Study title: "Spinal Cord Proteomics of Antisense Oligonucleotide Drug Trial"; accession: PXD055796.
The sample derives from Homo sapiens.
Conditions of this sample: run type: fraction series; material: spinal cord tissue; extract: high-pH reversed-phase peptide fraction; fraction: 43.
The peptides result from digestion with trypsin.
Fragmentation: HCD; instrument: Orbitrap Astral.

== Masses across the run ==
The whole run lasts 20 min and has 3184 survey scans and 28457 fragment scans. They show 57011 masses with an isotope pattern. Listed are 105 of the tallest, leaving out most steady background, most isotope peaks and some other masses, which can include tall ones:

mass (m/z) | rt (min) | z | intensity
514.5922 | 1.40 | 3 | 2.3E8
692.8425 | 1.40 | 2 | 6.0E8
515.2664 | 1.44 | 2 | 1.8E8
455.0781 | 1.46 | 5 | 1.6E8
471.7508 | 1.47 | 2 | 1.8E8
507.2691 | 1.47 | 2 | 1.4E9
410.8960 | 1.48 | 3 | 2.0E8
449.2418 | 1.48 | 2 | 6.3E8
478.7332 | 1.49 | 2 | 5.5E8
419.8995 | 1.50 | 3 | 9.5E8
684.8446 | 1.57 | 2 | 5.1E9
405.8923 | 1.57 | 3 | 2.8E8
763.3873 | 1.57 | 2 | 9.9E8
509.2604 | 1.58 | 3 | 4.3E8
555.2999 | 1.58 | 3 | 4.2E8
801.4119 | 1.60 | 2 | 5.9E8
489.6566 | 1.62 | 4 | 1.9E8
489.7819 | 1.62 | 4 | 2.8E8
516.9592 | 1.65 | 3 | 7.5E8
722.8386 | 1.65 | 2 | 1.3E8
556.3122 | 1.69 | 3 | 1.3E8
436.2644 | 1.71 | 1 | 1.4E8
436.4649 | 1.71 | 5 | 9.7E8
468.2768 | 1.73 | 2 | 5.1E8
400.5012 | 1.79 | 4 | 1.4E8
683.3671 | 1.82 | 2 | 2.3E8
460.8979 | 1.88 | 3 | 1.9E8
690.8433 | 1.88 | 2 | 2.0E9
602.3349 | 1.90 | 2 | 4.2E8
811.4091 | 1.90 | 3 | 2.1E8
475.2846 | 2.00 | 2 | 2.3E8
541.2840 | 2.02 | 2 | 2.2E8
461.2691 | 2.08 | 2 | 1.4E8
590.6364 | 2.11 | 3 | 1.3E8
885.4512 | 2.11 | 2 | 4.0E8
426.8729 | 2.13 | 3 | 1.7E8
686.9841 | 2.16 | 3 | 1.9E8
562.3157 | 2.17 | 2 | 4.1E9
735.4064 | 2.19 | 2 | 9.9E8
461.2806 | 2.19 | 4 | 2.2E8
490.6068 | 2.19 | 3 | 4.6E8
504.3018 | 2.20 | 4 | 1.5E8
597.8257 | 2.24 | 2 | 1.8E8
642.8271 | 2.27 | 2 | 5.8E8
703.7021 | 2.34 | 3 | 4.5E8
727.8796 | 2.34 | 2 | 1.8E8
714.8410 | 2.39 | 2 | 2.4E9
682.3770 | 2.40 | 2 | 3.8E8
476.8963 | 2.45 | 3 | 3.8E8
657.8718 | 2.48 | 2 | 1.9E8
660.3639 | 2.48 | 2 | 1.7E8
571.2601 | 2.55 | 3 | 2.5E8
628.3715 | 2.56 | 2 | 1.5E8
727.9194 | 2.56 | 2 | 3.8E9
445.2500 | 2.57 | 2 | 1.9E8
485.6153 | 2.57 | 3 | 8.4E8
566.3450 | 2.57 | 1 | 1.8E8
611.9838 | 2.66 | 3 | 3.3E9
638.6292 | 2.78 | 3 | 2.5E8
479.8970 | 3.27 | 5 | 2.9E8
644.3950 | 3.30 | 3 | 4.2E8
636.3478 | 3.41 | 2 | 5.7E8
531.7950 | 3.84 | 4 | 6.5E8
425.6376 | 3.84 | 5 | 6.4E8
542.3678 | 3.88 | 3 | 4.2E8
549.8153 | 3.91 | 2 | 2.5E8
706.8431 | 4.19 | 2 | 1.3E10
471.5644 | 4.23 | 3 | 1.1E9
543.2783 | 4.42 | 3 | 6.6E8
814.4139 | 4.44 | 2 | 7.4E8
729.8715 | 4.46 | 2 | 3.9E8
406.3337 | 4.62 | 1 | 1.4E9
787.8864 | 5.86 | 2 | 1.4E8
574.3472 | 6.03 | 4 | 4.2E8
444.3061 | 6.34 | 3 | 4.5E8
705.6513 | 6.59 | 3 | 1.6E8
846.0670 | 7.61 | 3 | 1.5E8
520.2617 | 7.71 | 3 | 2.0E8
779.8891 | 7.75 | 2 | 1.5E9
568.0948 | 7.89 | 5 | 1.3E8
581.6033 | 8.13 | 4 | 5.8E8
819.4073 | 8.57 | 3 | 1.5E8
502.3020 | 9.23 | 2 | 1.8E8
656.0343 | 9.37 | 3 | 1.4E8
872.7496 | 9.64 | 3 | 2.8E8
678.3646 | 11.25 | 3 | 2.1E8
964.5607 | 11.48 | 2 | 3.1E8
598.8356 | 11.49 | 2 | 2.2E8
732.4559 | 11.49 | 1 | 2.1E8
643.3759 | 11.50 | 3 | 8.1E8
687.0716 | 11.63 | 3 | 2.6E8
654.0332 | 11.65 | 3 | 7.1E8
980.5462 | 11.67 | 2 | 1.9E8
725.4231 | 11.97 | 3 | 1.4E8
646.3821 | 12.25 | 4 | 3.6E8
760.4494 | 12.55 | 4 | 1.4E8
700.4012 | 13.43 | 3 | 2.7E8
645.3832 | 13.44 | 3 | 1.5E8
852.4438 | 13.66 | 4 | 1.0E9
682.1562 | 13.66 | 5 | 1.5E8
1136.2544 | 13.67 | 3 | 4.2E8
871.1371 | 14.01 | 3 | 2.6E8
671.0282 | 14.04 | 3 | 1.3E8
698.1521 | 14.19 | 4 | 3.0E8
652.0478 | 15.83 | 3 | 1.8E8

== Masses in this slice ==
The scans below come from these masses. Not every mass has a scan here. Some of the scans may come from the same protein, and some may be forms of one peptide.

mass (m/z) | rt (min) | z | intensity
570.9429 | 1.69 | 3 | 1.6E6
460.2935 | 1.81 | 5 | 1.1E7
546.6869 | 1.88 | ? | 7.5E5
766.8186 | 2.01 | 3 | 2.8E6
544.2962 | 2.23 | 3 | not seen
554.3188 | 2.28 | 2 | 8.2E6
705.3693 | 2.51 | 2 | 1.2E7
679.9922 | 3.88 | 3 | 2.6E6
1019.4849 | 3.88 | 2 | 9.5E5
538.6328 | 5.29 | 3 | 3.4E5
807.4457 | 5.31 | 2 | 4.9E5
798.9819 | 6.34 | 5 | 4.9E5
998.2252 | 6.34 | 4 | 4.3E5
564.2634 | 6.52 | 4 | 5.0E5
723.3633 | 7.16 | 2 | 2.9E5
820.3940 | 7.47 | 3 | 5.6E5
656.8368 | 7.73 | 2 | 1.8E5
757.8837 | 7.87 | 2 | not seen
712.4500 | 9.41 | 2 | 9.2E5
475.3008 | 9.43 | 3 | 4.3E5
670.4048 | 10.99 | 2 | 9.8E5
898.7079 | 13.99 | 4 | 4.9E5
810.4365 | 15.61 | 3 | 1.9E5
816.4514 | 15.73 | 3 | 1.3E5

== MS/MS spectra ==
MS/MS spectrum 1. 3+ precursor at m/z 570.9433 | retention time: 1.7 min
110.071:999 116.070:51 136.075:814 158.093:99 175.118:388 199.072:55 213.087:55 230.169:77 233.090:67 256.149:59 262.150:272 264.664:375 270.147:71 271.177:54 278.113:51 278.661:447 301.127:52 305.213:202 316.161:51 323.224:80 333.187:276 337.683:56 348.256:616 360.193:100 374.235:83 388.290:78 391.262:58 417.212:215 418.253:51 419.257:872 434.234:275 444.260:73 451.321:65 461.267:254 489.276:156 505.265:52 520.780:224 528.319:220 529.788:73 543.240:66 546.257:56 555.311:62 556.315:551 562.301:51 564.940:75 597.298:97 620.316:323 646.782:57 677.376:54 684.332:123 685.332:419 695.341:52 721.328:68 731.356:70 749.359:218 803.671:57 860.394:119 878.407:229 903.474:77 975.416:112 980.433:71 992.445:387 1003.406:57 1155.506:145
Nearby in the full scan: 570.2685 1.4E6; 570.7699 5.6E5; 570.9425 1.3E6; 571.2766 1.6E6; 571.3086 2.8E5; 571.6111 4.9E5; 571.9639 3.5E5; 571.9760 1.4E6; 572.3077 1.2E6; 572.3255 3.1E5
Peptide candidates:
#1 [TMTpro]-NHYNEEMSNLR | near certain
Protein: Desmoplakin (DSP, P15924)
Peak assignments:
ion	m/z
imm. H	110.071
imm. Y	136.075
y1-NH3	158.093
y1	175.118
b2-NH3++	270.147
y2-NH3	271.177
YN internal	278.113
b2++	278.661
HY internal	301.127
tag ion	305.213
b3++	360.193
a1	391.262
b4++	417.212
b1	419.257
y4	489.276
a2	528.319
b6++	546.257
b2	556.315
precursor-H2O+++	564.940
y5	620.316
y10++	646.782
y6	749.359
y7-H2O	860.394
y7	878.407
y8-NH3	975.416
y8	992.445
y9	1155.506

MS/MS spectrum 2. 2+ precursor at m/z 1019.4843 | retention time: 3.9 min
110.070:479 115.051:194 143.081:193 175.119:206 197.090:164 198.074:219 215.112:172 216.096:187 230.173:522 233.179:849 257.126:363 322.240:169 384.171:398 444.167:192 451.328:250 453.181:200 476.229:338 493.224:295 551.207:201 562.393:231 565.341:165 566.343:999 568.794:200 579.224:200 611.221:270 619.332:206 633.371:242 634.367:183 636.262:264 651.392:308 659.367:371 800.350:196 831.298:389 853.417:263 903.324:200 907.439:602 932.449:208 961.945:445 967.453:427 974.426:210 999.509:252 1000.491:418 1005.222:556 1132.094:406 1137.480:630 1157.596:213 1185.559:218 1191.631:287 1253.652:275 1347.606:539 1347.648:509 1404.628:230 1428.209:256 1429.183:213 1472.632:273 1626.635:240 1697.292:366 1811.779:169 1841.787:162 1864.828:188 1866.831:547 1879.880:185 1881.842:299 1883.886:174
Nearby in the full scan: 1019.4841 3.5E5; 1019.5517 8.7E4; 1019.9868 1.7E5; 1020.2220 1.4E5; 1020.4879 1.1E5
Peptide candidates:
#1 [TMTpro]-NSQGSEMFGDDDK[TMTpro] | near certain
Protein: Desmoplakin (DSP, P15924)
Peak assignments:
ion	m/z
y1	451.328
y2	566.343
y5	853.417
b6	907.439
y6	1000.491
b8	1185.559
y9	1347.606
y10	1404.628
b11	1472.632

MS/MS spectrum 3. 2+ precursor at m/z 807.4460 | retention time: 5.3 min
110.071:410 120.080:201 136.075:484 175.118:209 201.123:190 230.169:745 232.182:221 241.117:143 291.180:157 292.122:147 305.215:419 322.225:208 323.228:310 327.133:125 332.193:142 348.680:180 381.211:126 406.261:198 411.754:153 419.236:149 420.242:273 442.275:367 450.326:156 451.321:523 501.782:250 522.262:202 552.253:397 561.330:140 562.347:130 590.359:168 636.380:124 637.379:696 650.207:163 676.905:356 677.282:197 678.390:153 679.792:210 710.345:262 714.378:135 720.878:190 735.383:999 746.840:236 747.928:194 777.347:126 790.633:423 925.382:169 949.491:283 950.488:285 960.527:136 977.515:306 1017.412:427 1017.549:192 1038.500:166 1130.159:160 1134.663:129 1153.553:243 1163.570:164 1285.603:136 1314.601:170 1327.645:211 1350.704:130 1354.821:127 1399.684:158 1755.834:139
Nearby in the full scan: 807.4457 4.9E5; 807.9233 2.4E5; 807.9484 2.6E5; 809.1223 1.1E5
Peptide candidates:
#1 [TMTpro]-DISDIEGEK[TMTpro] | very likely
Protein: Hexokinase-2 (HK2, P52789)
Peak assignments:
ion	m/z
tag ion	305.215
b1	420.242
y1	451.321
y2-H2O	562.347
y3	637.379
b4	735.383
b6	977.515
b8	1163.570

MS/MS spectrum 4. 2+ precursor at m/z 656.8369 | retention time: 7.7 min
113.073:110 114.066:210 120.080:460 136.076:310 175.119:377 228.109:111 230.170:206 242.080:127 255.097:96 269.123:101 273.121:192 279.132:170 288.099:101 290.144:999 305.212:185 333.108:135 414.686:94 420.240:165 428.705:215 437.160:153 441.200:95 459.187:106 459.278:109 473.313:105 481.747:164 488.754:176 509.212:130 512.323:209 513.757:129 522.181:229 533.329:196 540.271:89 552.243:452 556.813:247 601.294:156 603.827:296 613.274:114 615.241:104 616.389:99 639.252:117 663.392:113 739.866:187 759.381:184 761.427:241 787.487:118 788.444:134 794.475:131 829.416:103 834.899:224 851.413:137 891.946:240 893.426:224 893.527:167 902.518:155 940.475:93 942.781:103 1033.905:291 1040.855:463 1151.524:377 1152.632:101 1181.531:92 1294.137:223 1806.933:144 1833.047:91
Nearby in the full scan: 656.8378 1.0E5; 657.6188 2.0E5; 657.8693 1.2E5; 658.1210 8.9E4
Peptide candidates:
#1 [TMTpro]-DLIDFDDR | toss-up
Protein: Desmoplakin (DSP, P15924), if the peptide is right
Peak assignments:
ion	m/z
imm. F	120.080
y1	175.119
y2-NH3	273.121
y2	290.144
tag ion	305.212
b1	420.240
b2	533.329
y4	552.243
b4	761.427
y7	893.426

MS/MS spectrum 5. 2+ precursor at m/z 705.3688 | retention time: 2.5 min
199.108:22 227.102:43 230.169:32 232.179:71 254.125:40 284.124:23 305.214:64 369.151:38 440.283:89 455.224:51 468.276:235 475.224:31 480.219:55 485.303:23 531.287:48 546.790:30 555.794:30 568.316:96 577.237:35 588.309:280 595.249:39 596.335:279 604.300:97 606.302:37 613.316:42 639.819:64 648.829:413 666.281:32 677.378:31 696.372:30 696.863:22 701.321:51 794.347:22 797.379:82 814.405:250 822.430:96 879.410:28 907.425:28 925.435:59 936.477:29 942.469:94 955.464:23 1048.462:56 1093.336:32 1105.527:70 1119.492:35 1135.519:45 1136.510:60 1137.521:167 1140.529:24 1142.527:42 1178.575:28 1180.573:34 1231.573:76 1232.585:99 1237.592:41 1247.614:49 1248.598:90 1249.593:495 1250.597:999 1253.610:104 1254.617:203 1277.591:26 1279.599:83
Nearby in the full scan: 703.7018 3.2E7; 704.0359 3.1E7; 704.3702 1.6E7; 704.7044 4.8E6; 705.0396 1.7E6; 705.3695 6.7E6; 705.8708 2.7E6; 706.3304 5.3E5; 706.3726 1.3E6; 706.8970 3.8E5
Peptide candidates:
#1 [TMTpro]-YQPEGGRDAI | near certain
Protein: Myelin protein P0 (MPZ, P25189)
Peak assignments:
ion	m/z
PEG internal	284.124
tag ion	305.214
a1	440.283
b1	468.276
y5	531.287
b7++	546.790
y6	588.309
b2	596.335
b8++	604.300
b9++	639.819
precursor-H2O++	696.372
precursor-NH3++	696.863
y8-NH3	797.379
y8	814.405
b4	822.430
y9-NH3	925.435
b6	936.477
y9	942.469

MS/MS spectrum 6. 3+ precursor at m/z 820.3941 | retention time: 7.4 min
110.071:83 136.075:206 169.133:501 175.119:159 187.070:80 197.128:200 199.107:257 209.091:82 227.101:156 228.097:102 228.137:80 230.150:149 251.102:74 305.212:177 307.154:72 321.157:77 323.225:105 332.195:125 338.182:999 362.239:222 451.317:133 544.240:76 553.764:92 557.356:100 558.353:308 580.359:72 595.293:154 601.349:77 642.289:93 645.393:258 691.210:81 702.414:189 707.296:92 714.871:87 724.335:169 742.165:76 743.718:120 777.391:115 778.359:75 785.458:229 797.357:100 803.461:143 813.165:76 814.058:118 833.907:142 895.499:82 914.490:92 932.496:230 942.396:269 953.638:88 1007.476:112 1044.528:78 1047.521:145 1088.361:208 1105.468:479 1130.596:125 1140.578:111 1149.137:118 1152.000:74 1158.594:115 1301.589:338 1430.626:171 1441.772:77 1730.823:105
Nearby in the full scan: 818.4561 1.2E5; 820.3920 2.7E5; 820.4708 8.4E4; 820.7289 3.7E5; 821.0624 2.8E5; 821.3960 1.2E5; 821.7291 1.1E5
Peptide candidates:
#1 [TMTpro]-GPVSGTEPEPVYSMEAADYR | near certain
Protein: Src substrate cortactin (CTTN, Q14247)
Peak assignments:
ion	m/z
imm. Y	136.075
PV-CO internal	169.133
y1	175.119
AD internal	187.070
PV internal	197.128
EP-CO internal	199.107
EP-H2O internal	209.091
EP internal	227.101
YS internal	251.102
y2-NH3	321.157
y2	338.182
b1	362.239
b3	558.353
y5	595.293
y11-H2O++	642.289
b4	645.393
b5	702.414
y6-NH3	707.296
y6	724.335
b6-H2O	785.458
b6	803.461
b7-H2O	914.490
b7	932.496
y8	942.396
y9	1105.468
b9-H2O	1140.578
b9	1158.594
y11	1301.589
y12	1430.626

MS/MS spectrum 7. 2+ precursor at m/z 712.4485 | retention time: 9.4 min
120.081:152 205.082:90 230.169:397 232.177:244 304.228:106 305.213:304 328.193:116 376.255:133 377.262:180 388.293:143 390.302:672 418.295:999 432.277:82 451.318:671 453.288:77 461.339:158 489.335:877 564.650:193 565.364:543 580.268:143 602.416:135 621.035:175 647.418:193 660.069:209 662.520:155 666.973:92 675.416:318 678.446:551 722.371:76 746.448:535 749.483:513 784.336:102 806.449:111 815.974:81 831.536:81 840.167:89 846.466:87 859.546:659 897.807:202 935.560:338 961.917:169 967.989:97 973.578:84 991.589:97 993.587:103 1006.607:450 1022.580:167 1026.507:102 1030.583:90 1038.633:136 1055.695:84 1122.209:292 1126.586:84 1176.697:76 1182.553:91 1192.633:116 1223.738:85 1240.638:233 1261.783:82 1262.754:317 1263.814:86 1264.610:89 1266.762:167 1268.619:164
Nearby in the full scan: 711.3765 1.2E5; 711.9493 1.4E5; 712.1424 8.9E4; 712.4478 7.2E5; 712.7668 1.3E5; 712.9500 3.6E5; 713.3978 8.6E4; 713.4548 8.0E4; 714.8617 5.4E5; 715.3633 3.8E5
Peptide candidates:
#1 [TMTpro]-IAWALNK[TMTpro] | near certain
Protein: SR-related and CTD-associated factor 4 (SCAF4, O95104) (or a close relative)
Peak assignments:
ion	m/z
tag ion	305.213
a1	390.302
b1	418.295
y1	451.318
a2	461.339
b2	489.335
y2	565.364
a3	647.418
b3	675.416
y3	678.446
b4	746.448
y4	749.483
a5	831.536
b5	859.546
y5	935.560
b6	973.578
y6	1006.607

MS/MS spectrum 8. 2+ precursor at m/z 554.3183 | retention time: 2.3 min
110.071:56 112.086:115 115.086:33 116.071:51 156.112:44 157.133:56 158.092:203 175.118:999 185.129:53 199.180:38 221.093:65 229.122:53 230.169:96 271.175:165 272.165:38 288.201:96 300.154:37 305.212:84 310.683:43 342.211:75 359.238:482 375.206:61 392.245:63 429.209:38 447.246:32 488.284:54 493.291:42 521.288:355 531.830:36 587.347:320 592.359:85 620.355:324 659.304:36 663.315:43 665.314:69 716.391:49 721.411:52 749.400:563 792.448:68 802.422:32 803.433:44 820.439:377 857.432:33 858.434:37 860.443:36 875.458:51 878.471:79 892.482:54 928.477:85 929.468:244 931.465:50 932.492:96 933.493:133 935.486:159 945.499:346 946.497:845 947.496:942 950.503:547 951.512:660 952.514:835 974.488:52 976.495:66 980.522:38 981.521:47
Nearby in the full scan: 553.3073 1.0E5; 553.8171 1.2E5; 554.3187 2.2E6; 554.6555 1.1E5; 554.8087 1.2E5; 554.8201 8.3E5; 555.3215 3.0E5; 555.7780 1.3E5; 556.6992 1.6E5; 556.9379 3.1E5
Peptide candidates:
#1 [TMTpro]-SEVEALR | very likely
Protein: Desmoplakin (DSP, P15924) (or a close relative)
Peak assignments:
ion	m/z
imm. R-NH3	112.086
y1-NH3	158.092
y1	175.118
y2-NH3	271.175
y2	288.201
VEA internal	300.154
tag ion	305.212
y3-NH3	342.211
y3	359.238
b1	392.245
y4	488.284
a2	493.291
b2	521.288
y5	587.347
a3	592.359
b3	620.355
y6	716.391
b4	749.400
b5-H2O	802.422
b5	820.439

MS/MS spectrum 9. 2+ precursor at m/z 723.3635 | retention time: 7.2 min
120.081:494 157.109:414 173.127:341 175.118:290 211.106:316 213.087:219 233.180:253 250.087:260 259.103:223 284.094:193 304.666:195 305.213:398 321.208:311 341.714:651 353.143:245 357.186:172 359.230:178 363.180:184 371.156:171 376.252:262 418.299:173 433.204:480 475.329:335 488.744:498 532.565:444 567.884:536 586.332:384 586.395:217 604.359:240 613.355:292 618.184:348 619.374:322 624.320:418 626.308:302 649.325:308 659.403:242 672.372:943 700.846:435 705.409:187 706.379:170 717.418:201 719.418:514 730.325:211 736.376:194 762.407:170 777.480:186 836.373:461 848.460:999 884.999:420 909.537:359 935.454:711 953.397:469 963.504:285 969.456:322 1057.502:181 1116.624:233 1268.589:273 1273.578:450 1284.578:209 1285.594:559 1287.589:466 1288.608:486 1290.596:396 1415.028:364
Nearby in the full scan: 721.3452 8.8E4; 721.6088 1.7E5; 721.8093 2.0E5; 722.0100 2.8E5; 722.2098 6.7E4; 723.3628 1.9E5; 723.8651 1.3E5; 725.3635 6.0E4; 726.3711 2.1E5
Peptide candidates:
#1 [TMTpro]-AVEFFDEER | toss-up
Protein: E3 ubiquitin-protein ligase SMURF2 (SMURF2, Q9HAU4), if the peptide is right
Peak assignments:
ion	m/z
imm. F	120.081
y1-H2O	157.109
y1	175.118
tag ion	305.213
b1	376.252
y3	433.204
b3	604.359
y7-H2O	953.397

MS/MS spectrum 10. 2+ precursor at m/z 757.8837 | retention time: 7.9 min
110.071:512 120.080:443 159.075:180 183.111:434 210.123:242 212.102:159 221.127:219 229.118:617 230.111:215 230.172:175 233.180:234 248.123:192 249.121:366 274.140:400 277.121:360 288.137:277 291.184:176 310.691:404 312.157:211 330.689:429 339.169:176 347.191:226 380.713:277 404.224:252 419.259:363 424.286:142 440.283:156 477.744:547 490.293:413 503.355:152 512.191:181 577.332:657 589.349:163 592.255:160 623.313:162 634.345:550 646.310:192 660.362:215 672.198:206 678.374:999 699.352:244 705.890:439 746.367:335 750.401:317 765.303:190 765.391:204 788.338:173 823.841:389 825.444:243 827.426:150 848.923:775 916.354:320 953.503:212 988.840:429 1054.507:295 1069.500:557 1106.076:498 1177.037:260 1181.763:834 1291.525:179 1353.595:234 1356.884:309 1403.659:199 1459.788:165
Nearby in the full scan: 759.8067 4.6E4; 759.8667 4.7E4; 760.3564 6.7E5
Peptide candidates:
#1 [TMTpro]-NASTFEDVTQV | near certain
Protein: Src substrate cortactin (CTTN, Q14247)
Peak assignments:
ion	m/z
imm. F	120.080
y2-NH3	229.118
y3	347.191
b1	419.259
b2	490.293
b3	577.332
b4-H2O	660.362
b4	678.374
b5	825.444
b7	1069.500

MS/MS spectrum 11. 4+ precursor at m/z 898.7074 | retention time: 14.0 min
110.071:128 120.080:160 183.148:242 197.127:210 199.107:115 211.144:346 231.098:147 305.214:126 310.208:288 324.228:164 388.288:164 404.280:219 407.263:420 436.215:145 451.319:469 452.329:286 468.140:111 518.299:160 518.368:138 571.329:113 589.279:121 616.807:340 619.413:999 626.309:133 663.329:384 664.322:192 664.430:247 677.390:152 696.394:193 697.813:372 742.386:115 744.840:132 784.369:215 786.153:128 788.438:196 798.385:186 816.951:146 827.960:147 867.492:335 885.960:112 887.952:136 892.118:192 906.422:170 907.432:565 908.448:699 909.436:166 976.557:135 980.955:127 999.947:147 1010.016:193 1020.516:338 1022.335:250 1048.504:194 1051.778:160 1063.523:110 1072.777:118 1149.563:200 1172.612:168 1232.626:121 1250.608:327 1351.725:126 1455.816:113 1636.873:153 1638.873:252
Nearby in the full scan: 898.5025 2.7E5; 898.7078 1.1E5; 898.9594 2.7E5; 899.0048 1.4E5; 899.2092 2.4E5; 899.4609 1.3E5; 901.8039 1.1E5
Peptide candidates:
#1 [Acetyl]-SDK[TMTpro]DDIETPLLTEAAPILEDGNC[Carbamidomethyl]EPAK[TMTpro] | very likely
Protein: Protein FAM114A2 (FAM114A2, Q9NRY5)
Peak assignments:
ion	m/z
tag ion	305.214
y3++	310.208
PLL internal	324.228
y1	451.319
y8-NH3++	589.279
b8-H2O++	616.807
y3	619.413
b3	677.390
y14-H2O++	885.960
b5	907.432
y16++	1010.016
b6	1020.516
b7	1149.563
b8	1250.608

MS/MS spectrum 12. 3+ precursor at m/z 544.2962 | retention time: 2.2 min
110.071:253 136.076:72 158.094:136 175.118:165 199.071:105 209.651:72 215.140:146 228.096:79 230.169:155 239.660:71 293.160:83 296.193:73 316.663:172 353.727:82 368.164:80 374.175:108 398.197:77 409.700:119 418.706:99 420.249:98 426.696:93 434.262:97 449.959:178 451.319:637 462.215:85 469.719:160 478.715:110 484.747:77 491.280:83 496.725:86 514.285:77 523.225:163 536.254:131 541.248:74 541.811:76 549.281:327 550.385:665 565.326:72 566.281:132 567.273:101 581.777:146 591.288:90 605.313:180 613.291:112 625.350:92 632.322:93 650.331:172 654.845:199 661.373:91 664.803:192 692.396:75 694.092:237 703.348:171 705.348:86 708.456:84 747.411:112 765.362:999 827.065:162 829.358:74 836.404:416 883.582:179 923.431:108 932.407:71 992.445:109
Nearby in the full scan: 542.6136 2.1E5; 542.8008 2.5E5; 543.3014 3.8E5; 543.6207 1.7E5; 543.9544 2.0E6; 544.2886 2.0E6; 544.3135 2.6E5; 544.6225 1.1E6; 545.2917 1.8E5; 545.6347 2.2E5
Peptide candidates:
#1 [TMTpro]-DETDASSAVK[TMTpro] | near certain
Protein: TAR DNA-binding protein 43 (TARDBP, Q13148)
Peak assignments:
ion	m/z
b1	420.249
y1	451.319
y7++	491.280
y8++	541.811
b2	549.281
y2	550.385
b3-H2O	632.322
b3	650.331
y4	708.456
b4	765.362
b5	836.404
b6	923.431
b7-H2O	992.445

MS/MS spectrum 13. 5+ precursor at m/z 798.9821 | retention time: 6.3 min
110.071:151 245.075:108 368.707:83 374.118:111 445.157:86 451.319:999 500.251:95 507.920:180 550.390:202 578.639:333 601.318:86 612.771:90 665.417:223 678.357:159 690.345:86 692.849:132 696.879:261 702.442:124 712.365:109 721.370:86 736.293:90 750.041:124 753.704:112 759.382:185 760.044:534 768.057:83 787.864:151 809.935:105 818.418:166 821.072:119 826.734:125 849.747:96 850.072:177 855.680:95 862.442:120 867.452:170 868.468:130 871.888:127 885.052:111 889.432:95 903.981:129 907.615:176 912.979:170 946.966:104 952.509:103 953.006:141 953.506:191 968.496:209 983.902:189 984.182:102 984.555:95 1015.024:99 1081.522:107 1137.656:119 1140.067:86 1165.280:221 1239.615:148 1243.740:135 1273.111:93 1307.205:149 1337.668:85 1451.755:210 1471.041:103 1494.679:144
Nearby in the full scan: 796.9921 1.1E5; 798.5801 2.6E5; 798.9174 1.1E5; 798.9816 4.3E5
Peptide candidates:
#1 [TMTpro]-C[Carbamidomethyl]GSGPVHISGQHLVAVEEDAESEDEEEEDVK[TMTpro] picked at isotope +2 | very likely
Protein: Nucleophosmin (NPM1, P06748)
Peak assignments:
ion	m/z
imm. H	110.071
EED internal	374.118
EEDA internal	445.157
y1	451.319
b7++	500.251
b12+++	507.920
y2	550.390
b14+++	578.639
y3	665.417
b17+++	678.357
b11++	692.849
b18+++	721.370
b6	862.442
b14++	867.452
b16++	952.509
b16++ isotope	953.006
b16++ 2nd isotope	953.506
y10-H2O	1494.679

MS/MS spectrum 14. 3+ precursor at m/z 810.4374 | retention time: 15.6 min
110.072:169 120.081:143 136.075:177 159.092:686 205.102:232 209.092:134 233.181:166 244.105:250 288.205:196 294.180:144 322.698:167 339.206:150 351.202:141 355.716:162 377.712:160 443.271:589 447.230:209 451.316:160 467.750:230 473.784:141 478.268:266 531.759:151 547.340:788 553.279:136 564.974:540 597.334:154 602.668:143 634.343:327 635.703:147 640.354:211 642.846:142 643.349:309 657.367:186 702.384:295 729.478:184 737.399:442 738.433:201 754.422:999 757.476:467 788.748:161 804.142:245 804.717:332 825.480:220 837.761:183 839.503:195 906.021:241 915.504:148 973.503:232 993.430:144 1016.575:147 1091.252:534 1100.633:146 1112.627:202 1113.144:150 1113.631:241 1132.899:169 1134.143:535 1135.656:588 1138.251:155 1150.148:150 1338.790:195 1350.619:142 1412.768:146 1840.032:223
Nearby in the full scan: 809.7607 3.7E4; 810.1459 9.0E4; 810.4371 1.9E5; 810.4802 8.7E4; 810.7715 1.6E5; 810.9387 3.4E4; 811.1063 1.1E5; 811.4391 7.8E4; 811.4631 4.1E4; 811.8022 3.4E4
Peptide candidates:
#1 [TMTpro]-LEPLQMTWGMLAPPLGNTR | very likely
Protein: Serine/threonine-protein phosphatase 6 regulatory subunit 1 (PPP6R1, Q9UPN7)
Peak assignments:
ion	m/z
imm. W	159.092
y7++	377.712
y4	447.230
b2	547.340
y6	657.367
a4	729.478
y7-NH3	737.399
y7	754.422
b4	757.476
b6	1016.575

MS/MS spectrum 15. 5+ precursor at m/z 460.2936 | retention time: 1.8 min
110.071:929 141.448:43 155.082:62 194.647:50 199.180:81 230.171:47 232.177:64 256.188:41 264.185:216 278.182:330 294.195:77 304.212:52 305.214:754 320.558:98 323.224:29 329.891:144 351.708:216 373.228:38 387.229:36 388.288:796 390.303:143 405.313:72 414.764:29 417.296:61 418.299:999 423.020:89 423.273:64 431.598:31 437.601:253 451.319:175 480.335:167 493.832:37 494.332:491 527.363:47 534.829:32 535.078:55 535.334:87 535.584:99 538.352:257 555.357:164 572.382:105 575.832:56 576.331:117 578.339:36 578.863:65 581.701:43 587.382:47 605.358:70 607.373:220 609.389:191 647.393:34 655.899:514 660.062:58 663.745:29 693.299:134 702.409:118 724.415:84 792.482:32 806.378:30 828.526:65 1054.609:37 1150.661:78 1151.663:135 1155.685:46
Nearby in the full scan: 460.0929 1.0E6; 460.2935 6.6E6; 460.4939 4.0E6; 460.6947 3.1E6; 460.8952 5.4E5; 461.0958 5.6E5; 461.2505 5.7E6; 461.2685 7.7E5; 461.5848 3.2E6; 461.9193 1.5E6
Peptide candidates:
#1 [TMTpro]-LHK[TMTpro]PGK[TMTpro]DASK[TMTpro] | near certain
Protein: Myelin protein P0 (MPZ, P25189)
Peak assignments:
ion	m/z
imm. H	110.071
PG internal	155.082
b2++	278.182
tag ion	305.214
b3+++	329.891
a1	390.303
b1	418.299
y7+++	437.601
y1	451.319
b3++	494.332
a2	527.363
y2	538.352
b2	555.357
y5++	578.863
y8+++	581.701
K[TMTpro]PG internal	587.382
GK[TMTpro]D internal	605.358
y6++	607.373
y3	609.389
y7++	655.899
PGK[TMTpro]D internal	702.409
y4	724.415

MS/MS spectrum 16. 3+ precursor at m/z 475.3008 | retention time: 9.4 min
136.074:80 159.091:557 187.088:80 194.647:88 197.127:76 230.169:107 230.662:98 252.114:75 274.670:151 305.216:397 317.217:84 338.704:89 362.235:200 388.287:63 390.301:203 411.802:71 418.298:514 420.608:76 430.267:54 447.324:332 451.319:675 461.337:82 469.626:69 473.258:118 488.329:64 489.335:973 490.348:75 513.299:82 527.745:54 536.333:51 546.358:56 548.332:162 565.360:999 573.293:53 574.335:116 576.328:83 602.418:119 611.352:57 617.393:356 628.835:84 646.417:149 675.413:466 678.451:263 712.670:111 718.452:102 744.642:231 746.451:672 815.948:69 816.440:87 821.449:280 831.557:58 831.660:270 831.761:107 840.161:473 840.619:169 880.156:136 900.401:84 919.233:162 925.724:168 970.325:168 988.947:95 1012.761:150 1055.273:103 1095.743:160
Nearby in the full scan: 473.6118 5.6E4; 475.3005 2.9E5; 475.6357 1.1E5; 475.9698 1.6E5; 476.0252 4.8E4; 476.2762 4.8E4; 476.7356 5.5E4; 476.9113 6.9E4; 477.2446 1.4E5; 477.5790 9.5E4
Same neutral mass as scan 7, at another charge and at about the same time. Shared peaks include scan 7's b1, b2, b3, b4, y1, y2 and y3.
Peptide candidates:
#1 [TMTpro]-IAWALNK[TMTpro] | near certain
Protein: SR-related and CTD-associated factor 4 (SCAF4, O95104) (or a close relative)
Peak assignments:
ion	m/z
imm. W	159.091
y2-NH3++	274.670
tag ion	305.216
a1	390.301
b1	418.298
y1	451.319
a2	461.337
precursor-NH3+++	469.626
b2	489.335
y2-NH3	548.332
y2	565.360
b3	675.413
y3	678.451
a4	718.452
b4	746.451

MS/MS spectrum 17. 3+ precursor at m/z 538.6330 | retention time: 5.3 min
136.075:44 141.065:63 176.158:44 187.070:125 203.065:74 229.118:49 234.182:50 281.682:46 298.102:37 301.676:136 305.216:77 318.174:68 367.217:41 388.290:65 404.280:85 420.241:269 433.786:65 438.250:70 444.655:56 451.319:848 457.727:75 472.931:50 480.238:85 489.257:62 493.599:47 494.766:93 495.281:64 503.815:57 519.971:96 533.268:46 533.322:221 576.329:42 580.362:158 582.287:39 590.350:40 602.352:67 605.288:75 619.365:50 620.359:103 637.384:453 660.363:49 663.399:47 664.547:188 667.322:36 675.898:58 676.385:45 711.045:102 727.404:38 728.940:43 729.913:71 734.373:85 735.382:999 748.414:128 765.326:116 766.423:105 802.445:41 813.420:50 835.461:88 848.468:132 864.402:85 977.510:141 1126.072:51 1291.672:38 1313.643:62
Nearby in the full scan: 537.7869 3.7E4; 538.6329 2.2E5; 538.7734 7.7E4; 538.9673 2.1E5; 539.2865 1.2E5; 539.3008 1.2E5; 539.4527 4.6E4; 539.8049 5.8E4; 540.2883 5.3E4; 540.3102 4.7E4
The same neutral mass as scan 3, in a different charge state and at about the same time. The peaks in common include that scan's b1, b4, b6, y1 and y3.
Peptide candidates:
#1 [TMTpro]-DISDIEGEK[TMTpro] | near certain
Protein: Hexokinase-2 (HK2, P52789)
Peak assignments:
ion	m/z
EG internal	187.070
SD internal	203.065
DI internal	229.118
y2-H2O++	281.682
tag ion	305.216
b1	420.241
y1	451.319
y6-NH3++	489.257
b2	533.322
y2	580.362
b3-H2O	602.352
b3	620.359
y3	637.384
b4	735.382
y4-H2O	748.414
y4	766.423
b5	848.468
b6	977.510

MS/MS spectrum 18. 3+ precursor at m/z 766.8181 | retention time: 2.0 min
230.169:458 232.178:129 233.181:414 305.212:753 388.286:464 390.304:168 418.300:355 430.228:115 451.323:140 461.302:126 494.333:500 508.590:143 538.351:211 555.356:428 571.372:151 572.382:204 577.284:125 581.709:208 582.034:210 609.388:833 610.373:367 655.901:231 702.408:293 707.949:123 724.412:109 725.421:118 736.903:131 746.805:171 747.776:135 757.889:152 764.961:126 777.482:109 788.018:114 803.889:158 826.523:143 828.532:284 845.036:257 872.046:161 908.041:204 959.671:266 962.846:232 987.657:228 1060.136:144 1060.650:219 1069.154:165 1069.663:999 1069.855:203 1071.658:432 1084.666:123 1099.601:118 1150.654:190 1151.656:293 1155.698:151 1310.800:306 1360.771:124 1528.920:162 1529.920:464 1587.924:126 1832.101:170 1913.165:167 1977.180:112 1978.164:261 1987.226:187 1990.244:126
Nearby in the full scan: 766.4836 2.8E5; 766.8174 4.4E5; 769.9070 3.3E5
Peptide candidates:
#1 [TMTpro]-LHK[TMTpro]PGK[TMTpro]DASK[TMTpro] picked at isotope +1 | near certain
Protein: Myelin protein P0 (MPZ, P25189)
Peak assignments:
ion	m/z
tag ion	305.212
a1	390.304
b1	418.300
y1	451.323
b3++	494.333
y2	538.351
b2	555.356
b5++	571.372
y3	609.388
y7++	655.901
PGK[TMTpro]D internal	702.408
y4	724.412
y4 isotope	725.421
b7++	845.036
y8++	872.046
a3	959.671
b3	987.657
y7	1310.800

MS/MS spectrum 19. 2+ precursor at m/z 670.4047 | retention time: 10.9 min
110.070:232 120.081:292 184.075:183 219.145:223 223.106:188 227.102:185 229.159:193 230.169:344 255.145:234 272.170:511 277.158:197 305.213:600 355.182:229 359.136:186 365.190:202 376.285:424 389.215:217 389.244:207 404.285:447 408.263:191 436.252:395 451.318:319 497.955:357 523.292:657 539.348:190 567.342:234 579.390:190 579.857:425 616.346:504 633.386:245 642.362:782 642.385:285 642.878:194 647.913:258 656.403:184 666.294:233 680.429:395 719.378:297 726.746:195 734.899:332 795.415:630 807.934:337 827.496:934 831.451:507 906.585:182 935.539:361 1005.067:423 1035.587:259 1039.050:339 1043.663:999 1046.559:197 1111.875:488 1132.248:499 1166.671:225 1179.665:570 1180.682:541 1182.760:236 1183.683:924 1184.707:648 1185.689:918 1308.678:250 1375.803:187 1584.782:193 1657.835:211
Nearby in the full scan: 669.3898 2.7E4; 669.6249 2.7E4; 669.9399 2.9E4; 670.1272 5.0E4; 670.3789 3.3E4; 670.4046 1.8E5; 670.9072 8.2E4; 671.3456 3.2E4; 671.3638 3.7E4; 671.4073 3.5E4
Peptide candidates:
#1 [TMTpro]-VYLFLQPR | toss-up
Protein: Integrin alpha-IIb (ITGA2B, P08514), if the peptide is right
Peak assignments:
ion	m/z
imm. F	120.081
y2-NH3	255.145
y2	272.170
tag ion	305.213
a1	376.285
b1	404.285
a2	539.348
b2	567.342
b3	680.429
b4	827.496

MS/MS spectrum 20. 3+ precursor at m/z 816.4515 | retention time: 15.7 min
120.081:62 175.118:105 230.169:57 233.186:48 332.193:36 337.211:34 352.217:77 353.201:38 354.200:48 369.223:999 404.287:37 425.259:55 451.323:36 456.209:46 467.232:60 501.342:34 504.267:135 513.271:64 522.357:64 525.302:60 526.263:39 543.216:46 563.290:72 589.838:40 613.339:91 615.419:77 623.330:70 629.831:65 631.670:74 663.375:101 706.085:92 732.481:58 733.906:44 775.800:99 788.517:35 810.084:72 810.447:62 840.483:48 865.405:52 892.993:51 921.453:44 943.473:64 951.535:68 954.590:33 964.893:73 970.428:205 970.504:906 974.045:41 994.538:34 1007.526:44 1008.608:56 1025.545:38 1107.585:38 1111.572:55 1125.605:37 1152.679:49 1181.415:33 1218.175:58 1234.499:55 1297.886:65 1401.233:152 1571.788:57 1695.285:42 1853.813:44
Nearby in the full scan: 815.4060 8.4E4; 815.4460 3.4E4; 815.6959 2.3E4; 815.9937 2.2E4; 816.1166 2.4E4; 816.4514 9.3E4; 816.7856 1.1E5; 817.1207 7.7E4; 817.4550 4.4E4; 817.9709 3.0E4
Peptide candidates:
#1 [TMTpro]-MNLFQSVTSALDNSLAK[TMTpro] | very likely
Protein: 2-oxoisovalerate dehydrogenase subunit beta, mitochondrial (BCKDHB, P21953)
Peak assignments:
ion	m/z
imm. F	120.081
y1	451.323
y2	522.357
b3	663.375
b4	810.447
y14++	892.993
y6	951.535
b6-H2O	1007.526
b6	1025.545
b7-NH3	1107.585

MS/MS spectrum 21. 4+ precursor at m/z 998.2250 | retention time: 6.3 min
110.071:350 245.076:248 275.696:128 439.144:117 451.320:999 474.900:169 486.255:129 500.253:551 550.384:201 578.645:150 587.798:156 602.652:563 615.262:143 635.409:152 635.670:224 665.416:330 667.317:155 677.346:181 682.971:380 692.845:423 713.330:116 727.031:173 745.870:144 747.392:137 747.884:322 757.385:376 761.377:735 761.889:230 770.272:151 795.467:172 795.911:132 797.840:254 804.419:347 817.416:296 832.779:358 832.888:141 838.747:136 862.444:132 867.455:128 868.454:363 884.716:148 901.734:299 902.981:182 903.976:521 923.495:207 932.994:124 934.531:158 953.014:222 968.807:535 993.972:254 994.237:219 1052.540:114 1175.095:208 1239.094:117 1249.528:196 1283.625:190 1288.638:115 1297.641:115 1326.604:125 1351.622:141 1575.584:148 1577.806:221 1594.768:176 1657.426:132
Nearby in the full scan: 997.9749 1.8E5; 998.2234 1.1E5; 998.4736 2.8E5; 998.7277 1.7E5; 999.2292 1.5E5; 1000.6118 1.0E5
Peptide candidates:
#1 [TMTpro]-C[Carbamidomethyl]GSGPVHISGQHLVAVEEDAESEDEEEEDVK[TMTpro] picked at isotope +1 | very likely
Protein: Nucleophosmin (NPM1, P06748)
Peak assignments:
ion	m/z
imm. H	110.071
y2++	275.696
y1	451.320
b7++	500.253
y2	550.384
b14+++	578.645
y3	665.416
b11++	692.845
y9++	713.330
b12++	761.377
b6	862.444
b14++	867.455
b15++	902.981
y5	923.495
y6	1052.540
b21++	1239.094

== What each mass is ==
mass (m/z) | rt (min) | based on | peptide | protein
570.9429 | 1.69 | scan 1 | [TMTpro]-NHYNEEMSNLR | DSP
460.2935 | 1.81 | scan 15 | [TMTpro]-LHK[TMTpro]PGK[TMTpro]DASK[TMTpro] | MPZ
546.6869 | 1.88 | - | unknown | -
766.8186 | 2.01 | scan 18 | [TMTpro]-LHK[TMTpro]PGK[TMTpro]DASK[TMTpro] picked at isotope +1 | MPZ
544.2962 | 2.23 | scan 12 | [TMTpro]-DETDASSAVK[TMTpro] | TARDBP
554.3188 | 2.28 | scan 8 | [TMTpro]-SEVEALR | DSP (or a close relative)
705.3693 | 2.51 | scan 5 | [TMTpro]-YQPEGGRDAI | MPZ
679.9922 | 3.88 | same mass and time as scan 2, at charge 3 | [TMTpro]-NSQGSEMFGDDDK[TMTpro] | DSP
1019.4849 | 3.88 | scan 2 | [TMTpro]-NSQGSEMFGDDDK[TMTpro] | DSP
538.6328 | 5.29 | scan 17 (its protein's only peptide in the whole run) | [TMTpro]-DISDIEGEK[TMTpro] | HK2 (rests on one peptide)
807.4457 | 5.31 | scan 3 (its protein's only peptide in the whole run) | [TMTpro]-DISDIEGEK[TMTpro] | HK2 (rests on one peptide)
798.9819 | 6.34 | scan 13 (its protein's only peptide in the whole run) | [TMTpro]-C[Carbamidomethyl]GSGPVHISGQHLVAVEEDAESEDEEEEDVK[TMTpro] picked at isotope +2 | NPM1 (rests on one peptide)
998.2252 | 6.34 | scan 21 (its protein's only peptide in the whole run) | [TMTpro]-C[Carbamidomethyl]GSGPVHISGQHLVAVEEDAESEDEEEEDVK[TMTpro] picked at isotope +1 | NPM1 (rests on one peptide)
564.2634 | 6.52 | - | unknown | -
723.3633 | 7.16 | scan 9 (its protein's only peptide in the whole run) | [TMTpro]-AVEFFDEER (only a guess) | SMURF2, if the peptide is right (rests on one peptide)
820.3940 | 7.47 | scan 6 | [TMTpro]-GPVSGTEPEPVYSMEAADYR | CTTN
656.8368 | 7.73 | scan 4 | [TMTpro]-DLIDFDDR (uncertain) | DSP, if the peptide is right
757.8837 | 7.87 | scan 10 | [TMTpro]-NASTFEDVTQV | CTTN
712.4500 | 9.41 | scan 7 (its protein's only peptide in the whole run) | [TMTpro]-IAWALNK[TMTpro] | SCAF4 (or a close relative) (rests on one peptide)
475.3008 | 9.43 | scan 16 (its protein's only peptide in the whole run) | [TMTpro]-IAWALNK[TMTpro] | SCAF4 (or a close relative) (rests on one peptide)
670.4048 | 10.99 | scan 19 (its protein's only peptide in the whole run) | [TMTpro]-VYLFLQPR (only a guess) | ITGA2B, if the peptide is right (rests on one peptide)
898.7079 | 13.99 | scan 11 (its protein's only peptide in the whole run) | [Acetyl]-SDK[TMTpro]DDIETPLLTEAAPILEDGNC[Carbamidomethyl]EPAK[TMTpro] | FAM114A2 (rests on one peptide)
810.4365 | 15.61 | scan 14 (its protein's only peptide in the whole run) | [TMTpro]-LEPLQMTWGMLAPPLGNTR | PPP6R1 (rests on one peptide)
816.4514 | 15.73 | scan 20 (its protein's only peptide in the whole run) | [TMTpro]-MNLFQSVTSALDNSLAK[TMTpro] | BCKDHB (rests on one peptide)

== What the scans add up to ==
- Scans 1, 2 and 8: 3 peptides of Desmoplakin (DSP, P15924). These scans cover residues 593-605, 1197-1207 and 1659-1665 of its 2871 residues. 1 of the peptides could also come from a close relative. Scan 4 may belong here too.
- Scans 5, 15 and 18: 2 peptides of Myelin protein P0 (MPZ, P25189). These scans cover residues 68-77 and 202-211 of its 248 residues.
- Scans 6 and 10: 2 peptides of Src substrate cortactin (CTTN, Q14247). These scans cover residues 320-330 and 435-454 of its 550 residues.